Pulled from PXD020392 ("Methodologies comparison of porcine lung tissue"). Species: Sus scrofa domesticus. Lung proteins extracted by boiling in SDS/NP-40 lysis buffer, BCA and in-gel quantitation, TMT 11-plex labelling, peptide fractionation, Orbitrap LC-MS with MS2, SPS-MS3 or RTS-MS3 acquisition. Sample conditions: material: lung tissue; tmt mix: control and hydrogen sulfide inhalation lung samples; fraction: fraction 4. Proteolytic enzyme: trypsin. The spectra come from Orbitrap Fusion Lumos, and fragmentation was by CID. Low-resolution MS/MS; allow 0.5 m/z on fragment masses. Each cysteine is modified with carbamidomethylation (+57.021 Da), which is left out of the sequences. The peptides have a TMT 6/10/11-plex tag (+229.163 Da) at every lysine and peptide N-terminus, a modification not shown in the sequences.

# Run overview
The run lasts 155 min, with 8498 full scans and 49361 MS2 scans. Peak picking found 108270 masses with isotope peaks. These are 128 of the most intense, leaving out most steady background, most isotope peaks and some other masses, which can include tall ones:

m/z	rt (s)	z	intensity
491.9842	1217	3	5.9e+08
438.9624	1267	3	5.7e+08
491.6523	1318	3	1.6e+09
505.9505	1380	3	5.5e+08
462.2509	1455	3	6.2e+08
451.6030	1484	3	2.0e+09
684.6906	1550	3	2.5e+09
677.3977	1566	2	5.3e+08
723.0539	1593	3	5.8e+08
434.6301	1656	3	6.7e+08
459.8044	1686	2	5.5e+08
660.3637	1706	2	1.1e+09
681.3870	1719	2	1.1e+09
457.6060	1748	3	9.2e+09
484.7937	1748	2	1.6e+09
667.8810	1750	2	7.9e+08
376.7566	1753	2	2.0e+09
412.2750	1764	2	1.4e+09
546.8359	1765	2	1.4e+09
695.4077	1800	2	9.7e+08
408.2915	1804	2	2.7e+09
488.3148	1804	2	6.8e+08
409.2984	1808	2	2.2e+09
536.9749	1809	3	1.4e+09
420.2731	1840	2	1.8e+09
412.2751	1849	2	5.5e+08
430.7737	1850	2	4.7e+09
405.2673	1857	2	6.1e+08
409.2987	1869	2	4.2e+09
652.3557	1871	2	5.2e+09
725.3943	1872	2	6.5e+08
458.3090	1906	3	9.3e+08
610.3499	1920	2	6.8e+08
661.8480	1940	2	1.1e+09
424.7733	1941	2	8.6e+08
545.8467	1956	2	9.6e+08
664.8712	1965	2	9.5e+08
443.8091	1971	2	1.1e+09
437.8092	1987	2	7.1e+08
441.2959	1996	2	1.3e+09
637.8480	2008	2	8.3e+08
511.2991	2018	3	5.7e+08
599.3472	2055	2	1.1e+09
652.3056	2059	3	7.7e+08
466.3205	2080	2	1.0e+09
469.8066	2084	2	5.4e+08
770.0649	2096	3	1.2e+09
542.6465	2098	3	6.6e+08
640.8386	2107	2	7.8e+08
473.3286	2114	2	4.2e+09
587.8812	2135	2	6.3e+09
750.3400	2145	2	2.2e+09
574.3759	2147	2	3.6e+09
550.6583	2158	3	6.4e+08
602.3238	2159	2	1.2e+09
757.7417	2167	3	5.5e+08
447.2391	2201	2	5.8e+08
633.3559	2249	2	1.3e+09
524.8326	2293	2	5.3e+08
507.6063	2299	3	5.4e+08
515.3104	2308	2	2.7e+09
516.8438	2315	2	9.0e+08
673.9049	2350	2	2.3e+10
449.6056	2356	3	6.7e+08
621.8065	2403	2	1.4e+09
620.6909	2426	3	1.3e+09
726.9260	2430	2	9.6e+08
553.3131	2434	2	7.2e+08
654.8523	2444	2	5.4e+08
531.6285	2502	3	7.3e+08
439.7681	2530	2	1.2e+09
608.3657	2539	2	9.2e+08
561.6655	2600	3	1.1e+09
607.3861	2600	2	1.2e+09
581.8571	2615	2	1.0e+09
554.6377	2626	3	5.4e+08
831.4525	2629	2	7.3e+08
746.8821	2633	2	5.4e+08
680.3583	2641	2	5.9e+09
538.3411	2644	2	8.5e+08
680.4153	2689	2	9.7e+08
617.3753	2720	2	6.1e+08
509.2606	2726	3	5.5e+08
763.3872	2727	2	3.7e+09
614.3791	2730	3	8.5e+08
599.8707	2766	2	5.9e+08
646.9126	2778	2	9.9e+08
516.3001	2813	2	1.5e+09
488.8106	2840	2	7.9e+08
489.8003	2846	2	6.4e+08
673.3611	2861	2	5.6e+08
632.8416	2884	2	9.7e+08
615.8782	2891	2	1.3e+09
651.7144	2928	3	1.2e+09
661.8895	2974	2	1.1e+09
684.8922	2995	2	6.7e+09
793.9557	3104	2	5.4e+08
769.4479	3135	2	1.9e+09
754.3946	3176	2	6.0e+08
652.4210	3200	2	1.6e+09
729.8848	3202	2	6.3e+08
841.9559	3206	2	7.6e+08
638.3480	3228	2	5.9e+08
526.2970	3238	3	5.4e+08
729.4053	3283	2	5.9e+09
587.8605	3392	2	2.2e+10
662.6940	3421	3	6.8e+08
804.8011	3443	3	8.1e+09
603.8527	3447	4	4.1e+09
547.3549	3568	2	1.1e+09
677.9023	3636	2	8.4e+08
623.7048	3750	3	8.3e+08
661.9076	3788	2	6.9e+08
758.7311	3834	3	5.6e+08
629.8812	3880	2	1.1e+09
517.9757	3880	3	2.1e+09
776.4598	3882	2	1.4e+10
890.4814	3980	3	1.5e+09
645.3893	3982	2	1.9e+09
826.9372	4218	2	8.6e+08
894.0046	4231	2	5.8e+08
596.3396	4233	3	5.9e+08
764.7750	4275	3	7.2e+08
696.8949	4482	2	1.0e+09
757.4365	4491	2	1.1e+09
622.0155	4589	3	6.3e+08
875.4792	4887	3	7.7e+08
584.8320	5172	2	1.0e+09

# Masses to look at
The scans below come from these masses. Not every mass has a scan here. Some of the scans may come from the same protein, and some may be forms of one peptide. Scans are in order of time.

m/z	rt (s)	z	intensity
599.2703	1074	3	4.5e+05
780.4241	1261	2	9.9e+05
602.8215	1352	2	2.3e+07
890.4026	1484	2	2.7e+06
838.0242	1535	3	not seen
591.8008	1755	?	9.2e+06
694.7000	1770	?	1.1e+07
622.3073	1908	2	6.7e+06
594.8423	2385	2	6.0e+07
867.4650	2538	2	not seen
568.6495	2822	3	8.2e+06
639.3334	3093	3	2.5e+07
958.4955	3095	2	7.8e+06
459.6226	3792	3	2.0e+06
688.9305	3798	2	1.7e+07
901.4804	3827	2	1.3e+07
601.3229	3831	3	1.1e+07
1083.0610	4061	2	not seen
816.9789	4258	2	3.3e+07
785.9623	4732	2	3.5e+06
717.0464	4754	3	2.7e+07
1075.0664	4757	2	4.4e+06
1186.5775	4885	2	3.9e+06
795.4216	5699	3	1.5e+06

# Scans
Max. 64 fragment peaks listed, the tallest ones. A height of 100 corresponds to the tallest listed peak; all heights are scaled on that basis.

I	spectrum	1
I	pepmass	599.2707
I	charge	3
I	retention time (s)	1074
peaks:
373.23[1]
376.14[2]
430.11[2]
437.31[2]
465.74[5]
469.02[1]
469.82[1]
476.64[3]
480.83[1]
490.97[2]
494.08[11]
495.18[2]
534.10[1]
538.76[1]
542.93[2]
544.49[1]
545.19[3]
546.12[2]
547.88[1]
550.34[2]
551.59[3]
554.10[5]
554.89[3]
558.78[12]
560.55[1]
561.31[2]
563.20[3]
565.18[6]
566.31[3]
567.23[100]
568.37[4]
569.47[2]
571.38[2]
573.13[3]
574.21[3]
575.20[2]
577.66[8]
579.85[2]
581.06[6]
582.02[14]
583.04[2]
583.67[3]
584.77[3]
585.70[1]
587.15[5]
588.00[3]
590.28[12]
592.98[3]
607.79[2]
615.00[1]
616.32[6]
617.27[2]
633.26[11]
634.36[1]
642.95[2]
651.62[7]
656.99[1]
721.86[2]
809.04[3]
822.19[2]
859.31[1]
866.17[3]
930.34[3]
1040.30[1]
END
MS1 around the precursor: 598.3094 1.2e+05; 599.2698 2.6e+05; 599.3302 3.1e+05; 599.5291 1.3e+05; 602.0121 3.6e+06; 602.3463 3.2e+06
Matches:
#1 SQTSPEAGDEAGDM(ox)R (very strong, 99%)
Assigned peaks: b7 2+ at 465.74; y4 at 494.08; y4 isotope at 495.18; y5 at 565.18; y11 2+ at 582.02; b4 at 633.26; b4 isotope at 634.36; y8 at 866.17; b7 at 930.34

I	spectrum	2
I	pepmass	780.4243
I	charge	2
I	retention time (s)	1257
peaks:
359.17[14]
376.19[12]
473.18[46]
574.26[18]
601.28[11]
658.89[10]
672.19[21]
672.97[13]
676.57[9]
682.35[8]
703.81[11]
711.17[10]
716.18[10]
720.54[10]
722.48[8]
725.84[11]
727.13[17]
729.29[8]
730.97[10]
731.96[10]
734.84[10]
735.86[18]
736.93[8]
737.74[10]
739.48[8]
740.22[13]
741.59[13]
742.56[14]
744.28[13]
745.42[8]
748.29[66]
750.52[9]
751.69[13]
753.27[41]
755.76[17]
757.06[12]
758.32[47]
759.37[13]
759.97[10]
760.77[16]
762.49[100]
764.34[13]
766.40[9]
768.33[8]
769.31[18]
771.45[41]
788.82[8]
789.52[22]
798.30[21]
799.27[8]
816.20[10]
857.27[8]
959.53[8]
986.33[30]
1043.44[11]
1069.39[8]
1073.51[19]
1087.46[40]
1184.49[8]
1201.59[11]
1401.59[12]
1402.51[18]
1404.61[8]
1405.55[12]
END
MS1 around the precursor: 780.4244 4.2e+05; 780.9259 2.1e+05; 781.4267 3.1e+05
Matches:
#1 EQGGAGQETPK (very strong, 99%)
Assigned peaks: b1 or y1-NH3 at 359.17; y1 at 376.19; y2 at 473.18; y3 at 574.26; b4 or y10 2+ at 601.28; b5 at 672.19; b6-H2O at 711.17; b6 at 729.29; precursor-H2O 2+ at 771.45; b7 at 857.27; y7 at 959.53; b8 at 986.33; b9-H2O at 1069.39; y9 at 1073.51; b9 at 1087.46; b10 at 1184.49; y10 at 1201.59

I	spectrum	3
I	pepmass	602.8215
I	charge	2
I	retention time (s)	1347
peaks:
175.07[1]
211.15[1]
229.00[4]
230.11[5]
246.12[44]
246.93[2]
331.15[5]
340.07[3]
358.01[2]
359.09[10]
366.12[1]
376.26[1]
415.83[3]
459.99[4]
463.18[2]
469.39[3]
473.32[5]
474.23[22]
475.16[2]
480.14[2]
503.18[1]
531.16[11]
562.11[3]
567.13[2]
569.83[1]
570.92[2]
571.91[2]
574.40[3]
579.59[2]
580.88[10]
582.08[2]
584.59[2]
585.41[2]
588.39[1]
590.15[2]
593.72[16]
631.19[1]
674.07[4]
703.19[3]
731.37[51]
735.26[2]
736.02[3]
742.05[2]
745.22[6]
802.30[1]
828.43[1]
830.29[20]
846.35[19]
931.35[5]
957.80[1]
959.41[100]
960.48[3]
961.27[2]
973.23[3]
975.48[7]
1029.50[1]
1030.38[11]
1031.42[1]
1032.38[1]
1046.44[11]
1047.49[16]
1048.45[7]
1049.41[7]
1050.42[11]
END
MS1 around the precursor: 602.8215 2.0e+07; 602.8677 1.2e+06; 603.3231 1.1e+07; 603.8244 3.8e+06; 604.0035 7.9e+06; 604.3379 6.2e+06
Matches:
#1 ETAAEVEAR (very strong, 99%)
Assigned peaks: y2-NH3 at 229.00; y2 at 246.12; a1 at 331.15; b1 at 359.09; b2 at 459.99; y4 at 474.23; y4 isotope at 475.16; b3 at 531.16; precursor-H2O 2+ at 593.72; a5 at 703.19; b5 at 731.37; y7 at 745.22; b6 at 830.29; y8 at 846.35; a7 at 931.35; b7 at 959.41; b7 isotope at 960.48; b8 at 1030.38; b8 isotope at 1031.42

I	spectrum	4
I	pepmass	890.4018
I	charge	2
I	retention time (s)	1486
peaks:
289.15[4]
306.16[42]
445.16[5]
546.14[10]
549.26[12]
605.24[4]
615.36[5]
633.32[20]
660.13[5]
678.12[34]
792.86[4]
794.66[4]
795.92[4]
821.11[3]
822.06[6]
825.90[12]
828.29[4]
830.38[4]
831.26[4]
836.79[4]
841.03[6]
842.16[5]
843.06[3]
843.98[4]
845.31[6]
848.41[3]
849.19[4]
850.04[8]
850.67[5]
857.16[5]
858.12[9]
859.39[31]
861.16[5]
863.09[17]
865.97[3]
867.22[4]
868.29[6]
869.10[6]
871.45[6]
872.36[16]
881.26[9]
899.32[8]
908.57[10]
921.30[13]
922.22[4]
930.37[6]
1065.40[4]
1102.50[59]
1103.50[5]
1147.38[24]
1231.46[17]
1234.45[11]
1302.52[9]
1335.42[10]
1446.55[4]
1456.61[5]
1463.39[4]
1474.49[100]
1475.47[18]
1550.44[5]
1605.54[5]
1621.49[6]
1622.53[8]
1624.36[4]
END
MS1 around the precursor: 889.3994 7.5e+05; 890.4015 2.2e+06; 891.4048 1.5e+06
Compared with scan 1, the neutral mass is about 16.00 Da lighter. Shared peaks include scan 1's b4 and b7. Moved by the same mass: scan 1's y5 to 549.26, y8 to 850.04.
Matches:
#1 SQTSPEAGDEAGDMR (very strong, 99%)
Assigned peaks: y2 at 306.16; b2 at 445.16; b3 at 546.14; y5 at 549.26; a4 at 605.24; b4-H2O at 615.36; b4 at 633.32; y6-H2O at 660.13; y6 at 678.12; y8 at 850.04; b6 at 859.39; precursor-H2O 2+ at 881.26; y9 at 921.30; y9 isotope at 922.22; b7 at 930.37; b9 at 1102.50; b9 isotope at 1103.50; y11 at 1147.38; b10 at 1231.46; y12 at 1234.45; b11 at 1302.52; y13 at 1335.42; b13-H2O at 1456.61; y14 at 1463.39; b13 at 1474.49; b13 isotope at 1475.47; b14 at 1605.54

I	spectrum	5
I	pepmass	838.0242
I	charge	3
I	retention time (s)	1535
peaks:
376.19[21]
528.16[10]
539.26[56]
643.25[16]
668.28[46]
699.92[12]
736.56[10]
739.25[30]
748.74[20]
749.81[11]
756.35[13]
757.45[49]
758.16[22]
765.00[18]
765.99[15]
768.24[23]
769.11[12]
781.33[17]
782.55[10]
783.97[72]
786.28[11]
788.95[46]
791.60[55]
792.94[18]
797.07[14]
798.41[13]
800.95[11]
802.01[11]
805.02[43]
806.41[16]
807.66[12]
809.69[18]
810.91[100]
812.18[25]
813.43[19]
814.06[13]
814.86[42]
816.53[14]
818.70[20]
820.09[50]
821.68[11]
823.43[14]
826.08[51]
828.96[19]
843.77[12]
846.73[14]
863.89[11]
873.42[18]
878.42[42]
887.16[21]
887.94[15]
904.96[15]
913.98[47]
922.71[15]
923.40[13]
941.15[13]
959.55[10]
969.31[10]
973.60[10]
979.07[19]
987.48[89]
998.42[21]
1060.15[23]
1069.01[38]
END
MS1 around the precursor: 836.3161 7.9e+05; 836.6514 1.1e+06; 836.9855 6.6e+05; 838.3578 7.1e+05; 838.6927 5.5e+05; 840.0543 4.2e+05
Matches:
#1 GHEEEEDDDNDGDSAEYK (very strong, 99%)
Assigned peaks: y1 at 376.19; b7 2+ at 528.16; y2 at 539.26; b9 2+ at 643.25; y3 at 668.28; y4 at 739.25; b11-H2O 2+ at 748.74; b11 2+ at 758.16; b12 2+ at 786.28; b13 2+ at 843.77; b14-H2O 2+ at 878.42; b14 2+ at 887.16; b15 2+ at 922.71; b16 2+ at 987.48; y7 at 998.42; b17 2+ at 1069.01

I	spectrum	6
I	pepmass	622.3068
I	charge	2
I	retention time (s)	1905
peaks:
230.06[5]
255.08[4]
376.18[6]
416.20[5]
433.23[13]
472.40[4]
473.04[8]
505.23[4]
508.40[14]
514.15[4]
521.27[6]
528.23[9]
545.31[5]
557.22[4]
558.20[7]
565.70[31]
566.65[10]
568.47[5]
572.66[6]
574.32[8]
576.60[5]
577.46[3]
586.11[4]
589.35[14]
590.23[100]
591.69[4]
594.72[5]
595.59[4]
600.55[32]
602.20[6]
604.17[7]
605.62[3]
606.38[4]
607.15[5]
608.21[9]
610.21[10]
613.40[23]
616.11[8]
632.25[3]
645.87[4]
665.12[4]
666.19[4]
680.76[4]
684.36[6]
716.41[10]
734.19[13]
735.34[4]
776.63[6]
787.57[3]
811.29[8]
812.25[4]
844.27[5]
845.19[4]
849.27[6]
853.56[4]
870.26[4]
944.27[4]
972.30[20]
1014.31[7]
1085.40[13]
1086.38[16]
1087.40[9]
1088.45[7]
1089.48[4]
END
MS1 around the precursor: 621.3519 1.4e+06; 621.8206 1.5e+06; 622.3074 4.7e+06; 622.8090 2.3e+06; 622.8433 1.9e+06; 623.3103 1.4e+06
Matches:
#1 GSFYCQPR (strong, 90%)
Assigned peaks: y2-NH3 at 255.08; b3 at 521.27; precursor-H2O 2+ at 613.40; b4 at 684.36; b5 at 844.27; y6 at 870.26; b6 at 972.30

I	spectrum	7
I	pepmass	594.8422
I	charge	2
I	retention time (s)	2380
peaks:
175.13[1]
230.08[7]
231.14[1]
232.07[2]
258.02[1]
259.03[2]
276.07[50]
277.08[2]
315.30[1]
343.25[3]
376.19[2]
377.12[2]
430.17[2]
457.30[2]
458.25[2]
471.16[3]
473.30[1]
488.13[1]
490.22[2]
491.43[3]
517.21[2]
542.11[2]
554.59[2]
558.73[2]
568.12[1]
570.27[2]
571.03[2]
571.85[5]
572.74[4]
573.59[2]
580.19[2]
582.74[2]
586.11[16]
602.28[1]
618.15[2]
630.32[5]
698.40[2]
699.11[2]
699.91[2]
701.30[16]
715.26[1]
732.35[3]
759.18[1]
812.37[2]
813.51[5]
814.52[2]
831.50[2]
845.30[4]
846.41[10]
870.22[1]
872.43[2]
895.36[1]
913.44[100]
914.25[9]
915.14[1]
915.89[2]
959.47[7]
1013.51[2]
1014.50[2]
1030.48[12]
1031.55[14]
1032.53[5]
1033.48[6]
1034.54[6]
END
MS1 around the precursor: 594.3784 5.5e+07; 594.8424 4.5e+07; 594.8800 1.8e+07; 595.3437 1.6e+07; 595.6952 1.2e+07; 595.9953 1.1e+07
Matches:
#1 SLSTPPTTR (very strong, 99%)
Assigned peaks: y2 at 276.07; b3 at 517.21; precursor-H2O 2+ at 586.11; b4 at 618.15; b6 at 812.37; y8 at 872.43; b7 at 913.44; b7 isotope at 914.25; b8 at 1014.50

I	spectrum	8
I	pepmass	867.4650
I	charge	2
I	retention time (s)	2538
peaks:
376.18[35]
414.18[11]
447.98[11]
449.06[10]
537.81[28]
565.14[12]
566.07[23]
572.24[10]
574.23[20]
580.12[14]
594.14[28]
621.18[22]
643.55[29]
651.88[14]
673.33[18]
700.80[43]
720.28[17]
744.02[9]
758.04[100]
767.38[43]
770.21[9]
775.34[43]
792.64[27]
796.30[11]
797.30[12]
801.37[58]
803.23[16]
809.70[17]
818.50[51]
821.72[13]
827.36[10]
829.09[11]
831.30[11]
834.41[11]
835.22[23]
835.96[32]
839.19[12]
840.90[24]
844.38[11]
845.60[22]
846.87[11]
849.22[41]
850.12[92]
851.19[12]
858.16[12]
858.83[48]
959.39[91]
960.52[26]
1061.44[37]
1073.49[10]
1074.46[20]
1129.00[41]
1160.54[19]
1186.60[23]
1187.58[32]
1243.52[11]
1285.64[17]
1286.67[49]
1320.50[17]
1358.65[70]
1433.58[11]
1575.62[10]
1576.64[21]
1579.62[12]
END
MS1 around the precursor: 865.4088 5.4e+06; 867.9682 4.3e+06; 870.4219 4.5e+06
Matches:
#1 ALCVGNDQGVDK (very strong, 99%)
Assigned peaks: y1 at 376.18; b2 at 414.18; y3-H2O at 572.24; b3 at 574.23; b4 at 673.33; y5 at 775.34; b6-NH3 at 827.36; b6 at 844.38; b7 at 959.39; b7 isotope at 960.52; y8 at 1061.44; y9 at 1160.54; b10 at 1243.52; y10 at 1320.50; b11 at 1358.65; y11 at 1433.58

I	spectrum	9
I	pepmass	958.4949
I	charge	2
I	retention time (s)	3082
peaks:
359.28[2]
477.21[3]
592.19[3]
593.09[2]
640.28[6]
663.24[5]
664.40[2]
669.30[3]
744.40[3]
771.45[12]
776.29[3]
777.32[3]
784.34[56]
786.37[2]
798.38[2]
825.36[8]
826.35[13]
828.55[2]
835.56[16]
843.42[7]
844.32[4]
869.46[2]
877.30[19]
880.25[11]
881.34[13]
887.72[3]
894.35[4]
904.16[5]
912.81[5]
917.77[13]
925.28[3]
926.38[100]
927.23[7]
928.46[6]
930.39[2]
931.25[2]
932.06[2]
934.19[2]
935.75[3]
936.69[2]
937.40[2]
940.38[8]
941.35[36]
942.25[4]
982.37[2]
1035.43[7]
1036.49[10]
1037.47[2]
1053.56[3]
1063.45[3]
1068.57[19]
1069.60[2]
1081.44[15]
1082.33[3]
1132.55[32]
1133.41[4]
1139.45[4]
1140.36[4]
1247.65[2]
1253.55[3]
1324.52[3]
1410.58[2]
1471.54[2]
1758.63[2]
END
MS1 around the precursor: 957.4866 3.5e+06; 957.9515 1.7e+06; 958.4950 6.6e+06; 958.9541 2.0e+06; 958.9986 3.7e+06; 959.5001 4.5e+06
Matches:
#1 EFYDPTVPM(ox)SQK (very strong, 99%)
Assigned peaks: b3 at 669.30; b4 at 784.34; y5 at 835.56; b5 at 881.34; b6 at 982.37; y7 at 1035.43; a7 at 1053.56; b7-H2O at 1063.45; b7 at 1081.44; b7 isotope at 1082.33; y8 at 1132.55; y8 isotope at 1133.41; y9 at 1247.65; y10 at 1410.58

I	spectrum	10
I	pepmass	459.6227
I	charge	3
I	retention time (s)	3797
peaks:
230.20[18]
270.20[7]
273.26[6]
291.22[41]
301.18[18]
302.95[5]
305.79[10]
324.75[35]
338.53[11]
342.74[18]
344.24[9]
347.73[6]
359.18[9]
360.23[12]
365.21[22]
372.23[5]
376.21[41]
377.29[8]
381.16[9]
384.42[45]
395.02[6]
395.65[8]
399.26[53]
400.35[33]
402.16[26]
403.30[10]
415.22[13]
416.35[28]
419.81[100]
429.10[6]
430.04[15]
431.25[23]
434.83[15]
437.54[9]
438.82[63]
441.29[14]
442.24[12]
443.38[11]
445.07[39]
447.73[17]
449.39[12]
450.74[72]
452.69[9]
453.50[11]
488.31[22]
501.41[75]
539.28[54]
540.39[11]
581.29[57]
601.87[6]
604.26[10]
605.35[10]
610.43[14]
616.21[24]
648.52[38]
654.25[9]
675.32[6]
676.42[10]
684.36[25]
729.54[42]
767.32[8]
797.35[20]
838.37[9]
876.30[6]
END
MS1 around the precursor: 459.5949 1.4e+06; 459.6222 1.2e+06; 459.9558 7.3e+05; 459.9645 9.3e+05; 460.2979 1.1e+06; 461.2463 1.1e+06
Matches:
#1 LPVDIAYK (strong, 90%)
Assigned peaks: y3 2+ at 305.79; y1-NH3 at 359.18; y1 at 376.21; y1 isotope at 377.29; b5 2+ at 384.42; y5 2+ or b6 2+ at 419.81; b7 2+ at 501.41; y2 or b3 at 539.28; y3 at 610.43; b4 at 654.25; b5 at 767.32; y5 or b6 at 838.37

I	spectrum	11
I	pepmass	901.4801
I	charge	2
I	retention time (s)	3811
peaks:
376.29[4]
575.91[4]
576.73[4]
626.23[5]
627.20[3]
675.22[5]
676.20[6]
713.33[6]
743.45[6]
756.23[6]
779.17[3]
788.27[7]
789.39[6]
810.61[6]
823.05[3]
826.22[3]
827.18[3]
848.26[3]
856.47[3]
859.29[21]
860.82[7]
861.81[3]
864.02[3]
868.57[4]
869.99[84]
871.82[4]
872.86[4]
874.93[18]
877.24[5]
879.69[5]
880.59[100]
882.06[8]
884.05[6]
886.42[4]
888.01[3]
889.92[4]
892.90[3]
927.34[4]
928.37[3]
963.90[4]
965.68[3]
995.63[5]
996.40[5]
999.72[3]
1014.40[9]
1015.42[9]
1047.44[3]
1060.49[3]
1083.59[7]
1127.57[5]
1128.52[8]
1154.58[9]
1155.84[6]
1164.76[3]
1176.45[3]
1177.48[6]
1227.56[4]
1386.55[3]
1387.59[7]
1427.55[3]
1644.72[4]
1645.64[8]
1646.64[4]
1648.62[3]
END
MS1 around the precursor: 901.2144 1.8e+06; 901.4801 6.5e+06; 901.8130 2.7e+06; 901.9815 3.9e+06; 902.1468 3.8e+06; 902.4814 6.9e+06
Matches:
#1 WCVISTAEYSK (strong, 90%)
Assigned peaks: y1 at 376.29; y3 at 626.23; b3 at 675.22; y7 at 1014.40; b7 at 1047.44; y8 at 1127.57; b8 at 1176.45

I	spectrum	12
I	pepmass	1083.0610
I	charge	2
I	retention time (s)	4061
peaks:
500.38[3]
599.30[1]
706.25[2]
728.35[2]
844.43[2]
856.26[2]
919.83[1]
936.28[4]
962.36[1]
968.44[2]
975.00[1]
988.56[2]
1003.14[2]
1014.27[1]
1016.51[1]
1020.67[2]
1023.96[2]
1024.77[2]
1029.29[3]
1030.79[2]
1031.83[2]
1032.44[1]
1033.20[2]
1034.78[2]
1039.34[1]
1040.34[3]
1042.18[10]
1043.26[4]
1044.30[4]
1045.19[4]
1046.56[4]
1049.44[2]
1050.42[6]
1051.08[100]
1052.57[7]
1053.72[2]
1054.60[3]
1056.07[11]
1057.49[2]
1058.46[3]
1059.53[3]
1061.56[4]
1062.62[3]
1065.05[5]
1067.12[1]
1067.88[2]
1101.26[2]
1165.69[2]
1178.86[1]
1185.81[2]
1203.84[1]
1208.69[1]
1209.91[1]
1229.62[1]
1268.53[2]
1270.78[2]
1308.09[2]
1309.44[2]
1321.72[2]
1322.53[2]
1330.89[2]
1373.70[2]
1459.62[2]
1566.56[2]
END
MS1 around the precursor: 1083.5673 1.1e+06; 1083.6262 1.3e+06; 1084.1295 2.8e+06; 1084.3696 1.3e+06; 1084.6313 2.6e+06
Matches:
#1 AAQVEQM(ox)LLTEQAQFGR (strong, 90%)
Assigned peaks: b3 at 500.38; y6 at 706.25; b5 at 728.35; b6 at 856.26; y8 at 936.28; y9 at 1049.44; b10 at 1330.89

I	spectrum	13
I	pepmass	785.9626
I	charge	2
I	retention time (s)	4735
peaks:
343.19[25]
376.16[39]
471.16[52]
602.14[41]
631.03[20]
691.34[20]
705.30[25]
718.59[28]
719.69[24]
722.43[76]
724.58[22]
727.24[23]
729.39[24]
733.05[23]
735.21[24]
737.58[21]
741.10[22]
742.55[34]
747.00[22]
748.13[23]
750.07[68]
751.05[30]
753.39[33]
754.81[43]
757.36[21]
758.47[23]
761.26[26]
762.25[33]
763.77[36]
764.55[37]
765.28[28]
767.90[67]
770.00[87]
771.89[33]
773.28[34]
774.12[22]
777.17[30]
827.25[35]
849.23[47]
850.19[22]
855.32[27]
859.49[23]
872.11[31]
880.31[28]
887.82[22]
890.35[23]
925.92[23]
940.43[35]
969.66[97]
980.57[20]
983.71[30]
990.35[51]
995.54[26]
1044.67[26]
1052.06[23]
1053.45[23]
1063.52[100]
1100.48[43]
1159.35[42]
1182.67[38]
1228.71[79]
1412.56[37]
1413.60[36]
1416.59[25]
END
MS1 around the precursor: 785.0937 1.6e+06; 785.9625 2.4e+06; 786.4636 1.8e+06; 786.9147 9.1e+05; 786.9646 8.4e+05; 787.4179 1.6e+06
Matches:
#1 IQMPQLLETLR (very strong, 99%)
Assigned peaks: b1 at 343.19; b2 at 471.16; b3 at 602.14; y5 at 631.03; y6-NH3 at 727.24; precursor-H2O 2+ at 777.17; b5 at 827.25; y7-NH3 at 855.32; y7 at 872.11; b6 at 940.43; y8 at 969.66; b7 at 1053.45; y9 at 1100.48; b8 at 1182.67; y10 at 1228.71

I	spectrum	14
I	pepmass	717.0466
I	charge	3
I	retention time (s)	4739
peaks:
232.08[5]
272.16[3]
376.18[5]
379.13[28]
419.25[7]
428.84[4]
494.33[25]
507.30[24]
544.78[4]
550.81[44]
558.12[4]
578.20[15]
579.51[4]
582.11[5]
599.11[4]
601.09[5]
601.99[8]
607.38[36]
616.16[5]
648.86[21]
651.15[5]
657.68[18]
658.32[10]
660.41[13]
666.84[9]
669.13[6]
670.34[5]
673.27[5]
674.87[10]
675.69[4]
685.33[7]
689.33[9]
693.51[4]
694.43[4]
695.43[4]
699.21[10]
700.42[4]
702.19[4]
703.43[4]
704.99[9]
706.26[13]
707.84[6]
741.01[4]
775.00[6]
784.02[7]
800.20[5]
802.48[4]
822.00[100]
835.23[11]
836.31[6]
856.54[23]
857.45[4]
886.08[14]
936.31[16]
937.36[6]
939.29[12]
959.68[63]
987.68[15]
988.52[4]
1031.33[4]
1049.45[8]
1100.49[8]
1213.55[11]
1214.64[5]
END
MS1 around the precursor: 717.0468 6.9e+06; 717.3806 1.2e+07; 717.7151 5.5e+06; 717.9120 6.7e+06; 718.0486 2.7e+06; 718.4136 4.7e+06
Compared with scan 12, this peptide measures about 15.99 Da lighter. The peaks in common include scan 12's b6, y6, y8 and y9.
Matches:
#1 AAQVEQMLLTEQAQFGR (very strong, 99%)
Assigned peaks: y2 at 232.08; y3 at 379.13; b7 2+ at 494.33; y4 at 507.30; b8 2+ at 550.81; y5 at 578.20; b9 2+ at 607.38; b10-H2O 2+ at 648.86; b10 2+ at 657.68; y6-NH3 at 689.33; y6 at 706.26; b13 2+ at 822.00; y7 at 835.23; y7 isotope at 836.31; b6 at 856.54; b6 isotope at 857.45; b14 2+ at 886.08; y8 at 936.31; y8 isotope at 937.36; b15 2+ at 959.68; b16 2+ or b7 at 987.68; y9 at 1049.45; b8 at 1100.49; b9 at 1213.55; b9 isotope at 1214.64

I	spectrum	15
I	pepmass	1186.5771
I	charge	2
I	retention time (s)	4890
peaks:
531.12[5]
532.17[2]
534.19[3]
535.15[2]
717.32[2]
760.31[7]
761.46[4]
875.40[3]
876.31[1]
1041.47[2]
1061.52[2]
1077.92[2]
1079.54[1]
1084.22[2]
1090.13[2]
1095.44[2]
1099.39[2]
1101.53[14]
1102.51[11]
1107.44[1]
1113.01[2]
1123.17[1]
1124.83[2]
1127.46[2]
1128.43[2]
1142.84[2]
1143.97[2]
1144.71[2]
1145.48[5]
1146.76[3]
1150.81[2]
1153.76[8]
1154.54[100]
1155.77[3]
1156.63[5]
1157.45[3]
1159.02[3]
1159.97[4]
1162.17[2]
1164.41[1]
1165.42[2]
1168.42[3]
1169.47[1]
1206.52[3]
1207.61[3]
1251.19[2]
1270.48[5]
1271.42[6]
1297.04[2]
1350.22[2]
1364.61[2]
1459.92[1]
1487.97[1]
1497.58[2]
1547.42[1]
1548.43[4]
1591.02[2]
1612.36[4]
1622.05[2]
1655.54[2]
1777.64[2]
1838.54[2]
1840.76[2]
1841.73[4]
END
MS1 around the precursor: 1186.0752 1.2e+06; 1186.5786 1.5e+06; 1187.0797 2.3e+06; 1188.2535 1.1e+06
Matches:
#1 WDGEGSM(ox)YVPEDLLPVYR picked at isotope +1 (moderate, 70%)
Assigned peaks: b2 at 531.12; b2 isotope at 532.17; y4 at 534.19; y6 at 760.31; y6 isotope at 761.46; y7 at 875.40; y7 isotope at 876.31; y9 at 1101.53; y9 isotope at 1102.51; b9 at 1270.48; y16 at 1840.76

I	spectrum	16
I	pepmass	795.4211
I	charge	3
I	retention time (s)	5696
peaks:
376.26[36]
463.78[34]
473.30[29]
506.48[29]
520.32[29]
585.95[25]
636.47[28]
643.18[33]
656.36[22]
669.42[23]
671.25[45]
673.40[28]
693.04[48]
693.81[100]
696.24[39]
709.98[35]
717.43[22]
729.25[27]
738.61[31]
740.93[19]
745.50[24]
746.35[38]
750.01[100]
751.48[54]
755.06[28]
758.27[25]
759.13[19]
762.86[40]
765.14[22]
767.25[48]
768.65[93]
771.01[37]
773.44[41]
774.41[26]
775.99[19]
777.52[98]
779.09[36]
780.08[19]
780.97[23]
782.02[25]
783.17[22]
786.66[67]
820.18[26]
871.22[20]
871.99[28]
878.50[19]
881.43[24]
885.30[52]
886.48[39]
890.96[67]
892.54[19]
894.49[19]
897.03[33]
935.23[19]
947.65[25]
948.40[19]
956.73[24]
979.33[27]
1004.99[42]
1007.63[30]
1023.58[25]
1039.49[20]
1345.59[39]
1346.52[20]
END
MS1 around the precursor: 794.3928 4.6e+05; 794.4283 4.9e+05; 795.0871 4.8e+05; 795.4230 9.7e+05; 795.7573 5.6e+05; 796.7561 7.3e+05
Matches:
#1 FLEFQYLTGGLVDPEVNGR picked at isotope +1 (moderate, 75%)
#2 YLHPEGLPSDYTISFLFR (very weak, 5%)
Assigned peaks under the best match: b8 2+ at 636.47; y6 at 671.25; b10 2+ at 693.81; b11-H2O 2+ at 740.93; y14 2+ at 745.50; b11 2+ at 750.01; y8 at 885.30; b5 at 894.49; y17 2+ at 947.65; b6-H2O at 1039.49

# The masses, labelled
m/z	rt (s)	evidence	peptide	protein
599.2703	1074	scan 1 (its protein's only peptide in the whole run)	SQTSPEAGDEAGDM(ox)R	RAI14 (rests on one peptide)
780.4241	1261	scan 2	EQGGAGQETPK	B3GLCT
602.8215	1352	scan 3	ETAAEVEAR	LTF
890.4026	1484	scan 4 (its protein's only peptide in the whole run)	SQTSPEAGDEAGDMR	RAI14 (rests on one peptide)
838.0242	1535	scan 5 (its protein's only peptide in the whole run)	GHEEEEDDDNDGDSAEYK	HRC (rests on one peptide)
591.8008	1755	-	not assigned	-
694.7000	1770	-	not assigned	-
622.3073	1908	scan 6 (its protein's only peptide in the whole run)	GSFYCQPR	FBLN2 (rests on one peptide)
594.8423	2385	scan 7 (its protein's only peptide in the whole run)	SLSTPPTTR	Exonuclease 1 (A0A4X1T6P3) (rests on one peptide)
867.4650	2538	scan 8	ALCVGNDQGVDK	LTF
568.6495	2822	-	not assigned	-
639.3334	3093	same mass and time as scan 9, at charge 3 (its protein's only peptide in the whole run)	EFYDPTVPM(ox)SQK	CLDN5 (rests on one peptide)
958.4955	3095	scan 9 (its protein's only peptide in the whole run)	EFYDPTVPM(ox)SQK	CLDN5 (rests on one peptide)
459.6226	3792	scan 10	LPVDIAYK	Desmoplakin (A0A480EUM4)
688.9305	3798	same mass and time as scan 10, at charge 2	LPVDIAYK	Desmoplakin (A0A480EUM4)
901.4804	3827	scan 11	WCVISTAEYSK	LTF
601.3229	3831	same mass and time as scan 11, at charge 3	WCVISTAEYSK	LTF
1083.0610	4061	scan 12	AAQVEQM(ox)LLTEQAQFGR	a variant or close relative of LTF
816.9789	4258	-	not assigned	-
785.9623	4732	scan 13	IQMPQLLETLR	B3GLCT
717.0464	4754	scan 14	AAQVEQMLLTEQAQFGR	a variant or close relative of LTF
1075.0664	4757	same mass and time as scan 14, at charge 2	AAQVEQMLLTEQAQFGR	a variant or close relative of LTF
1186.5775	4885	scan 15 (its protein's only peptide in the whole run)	WDGEGSM(ox)YVPEDLLPVYR picked at isotope +1 (uncertain)	PDXK, if the peptide is right (rests on one peptide)
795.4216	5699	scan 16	FLEFQYLTGGLVDPEVNGR picked at isotope +1 (uncertain)	Desmoplakin (A0A480EUM4), if the peptide is right

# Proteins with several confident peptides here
- Scans 2 and 13: 2 peptides of Beta-1,3-glucosyltransferase (B3GLCT, A0A4X1TII3). These scans cover residues 138-148 and 483-493 of its 499 residues.
- Scans 3, 8, 11, 12 and 14: 4 peptides of Lactotransferrin (LTF, P14632) or of its close relatives.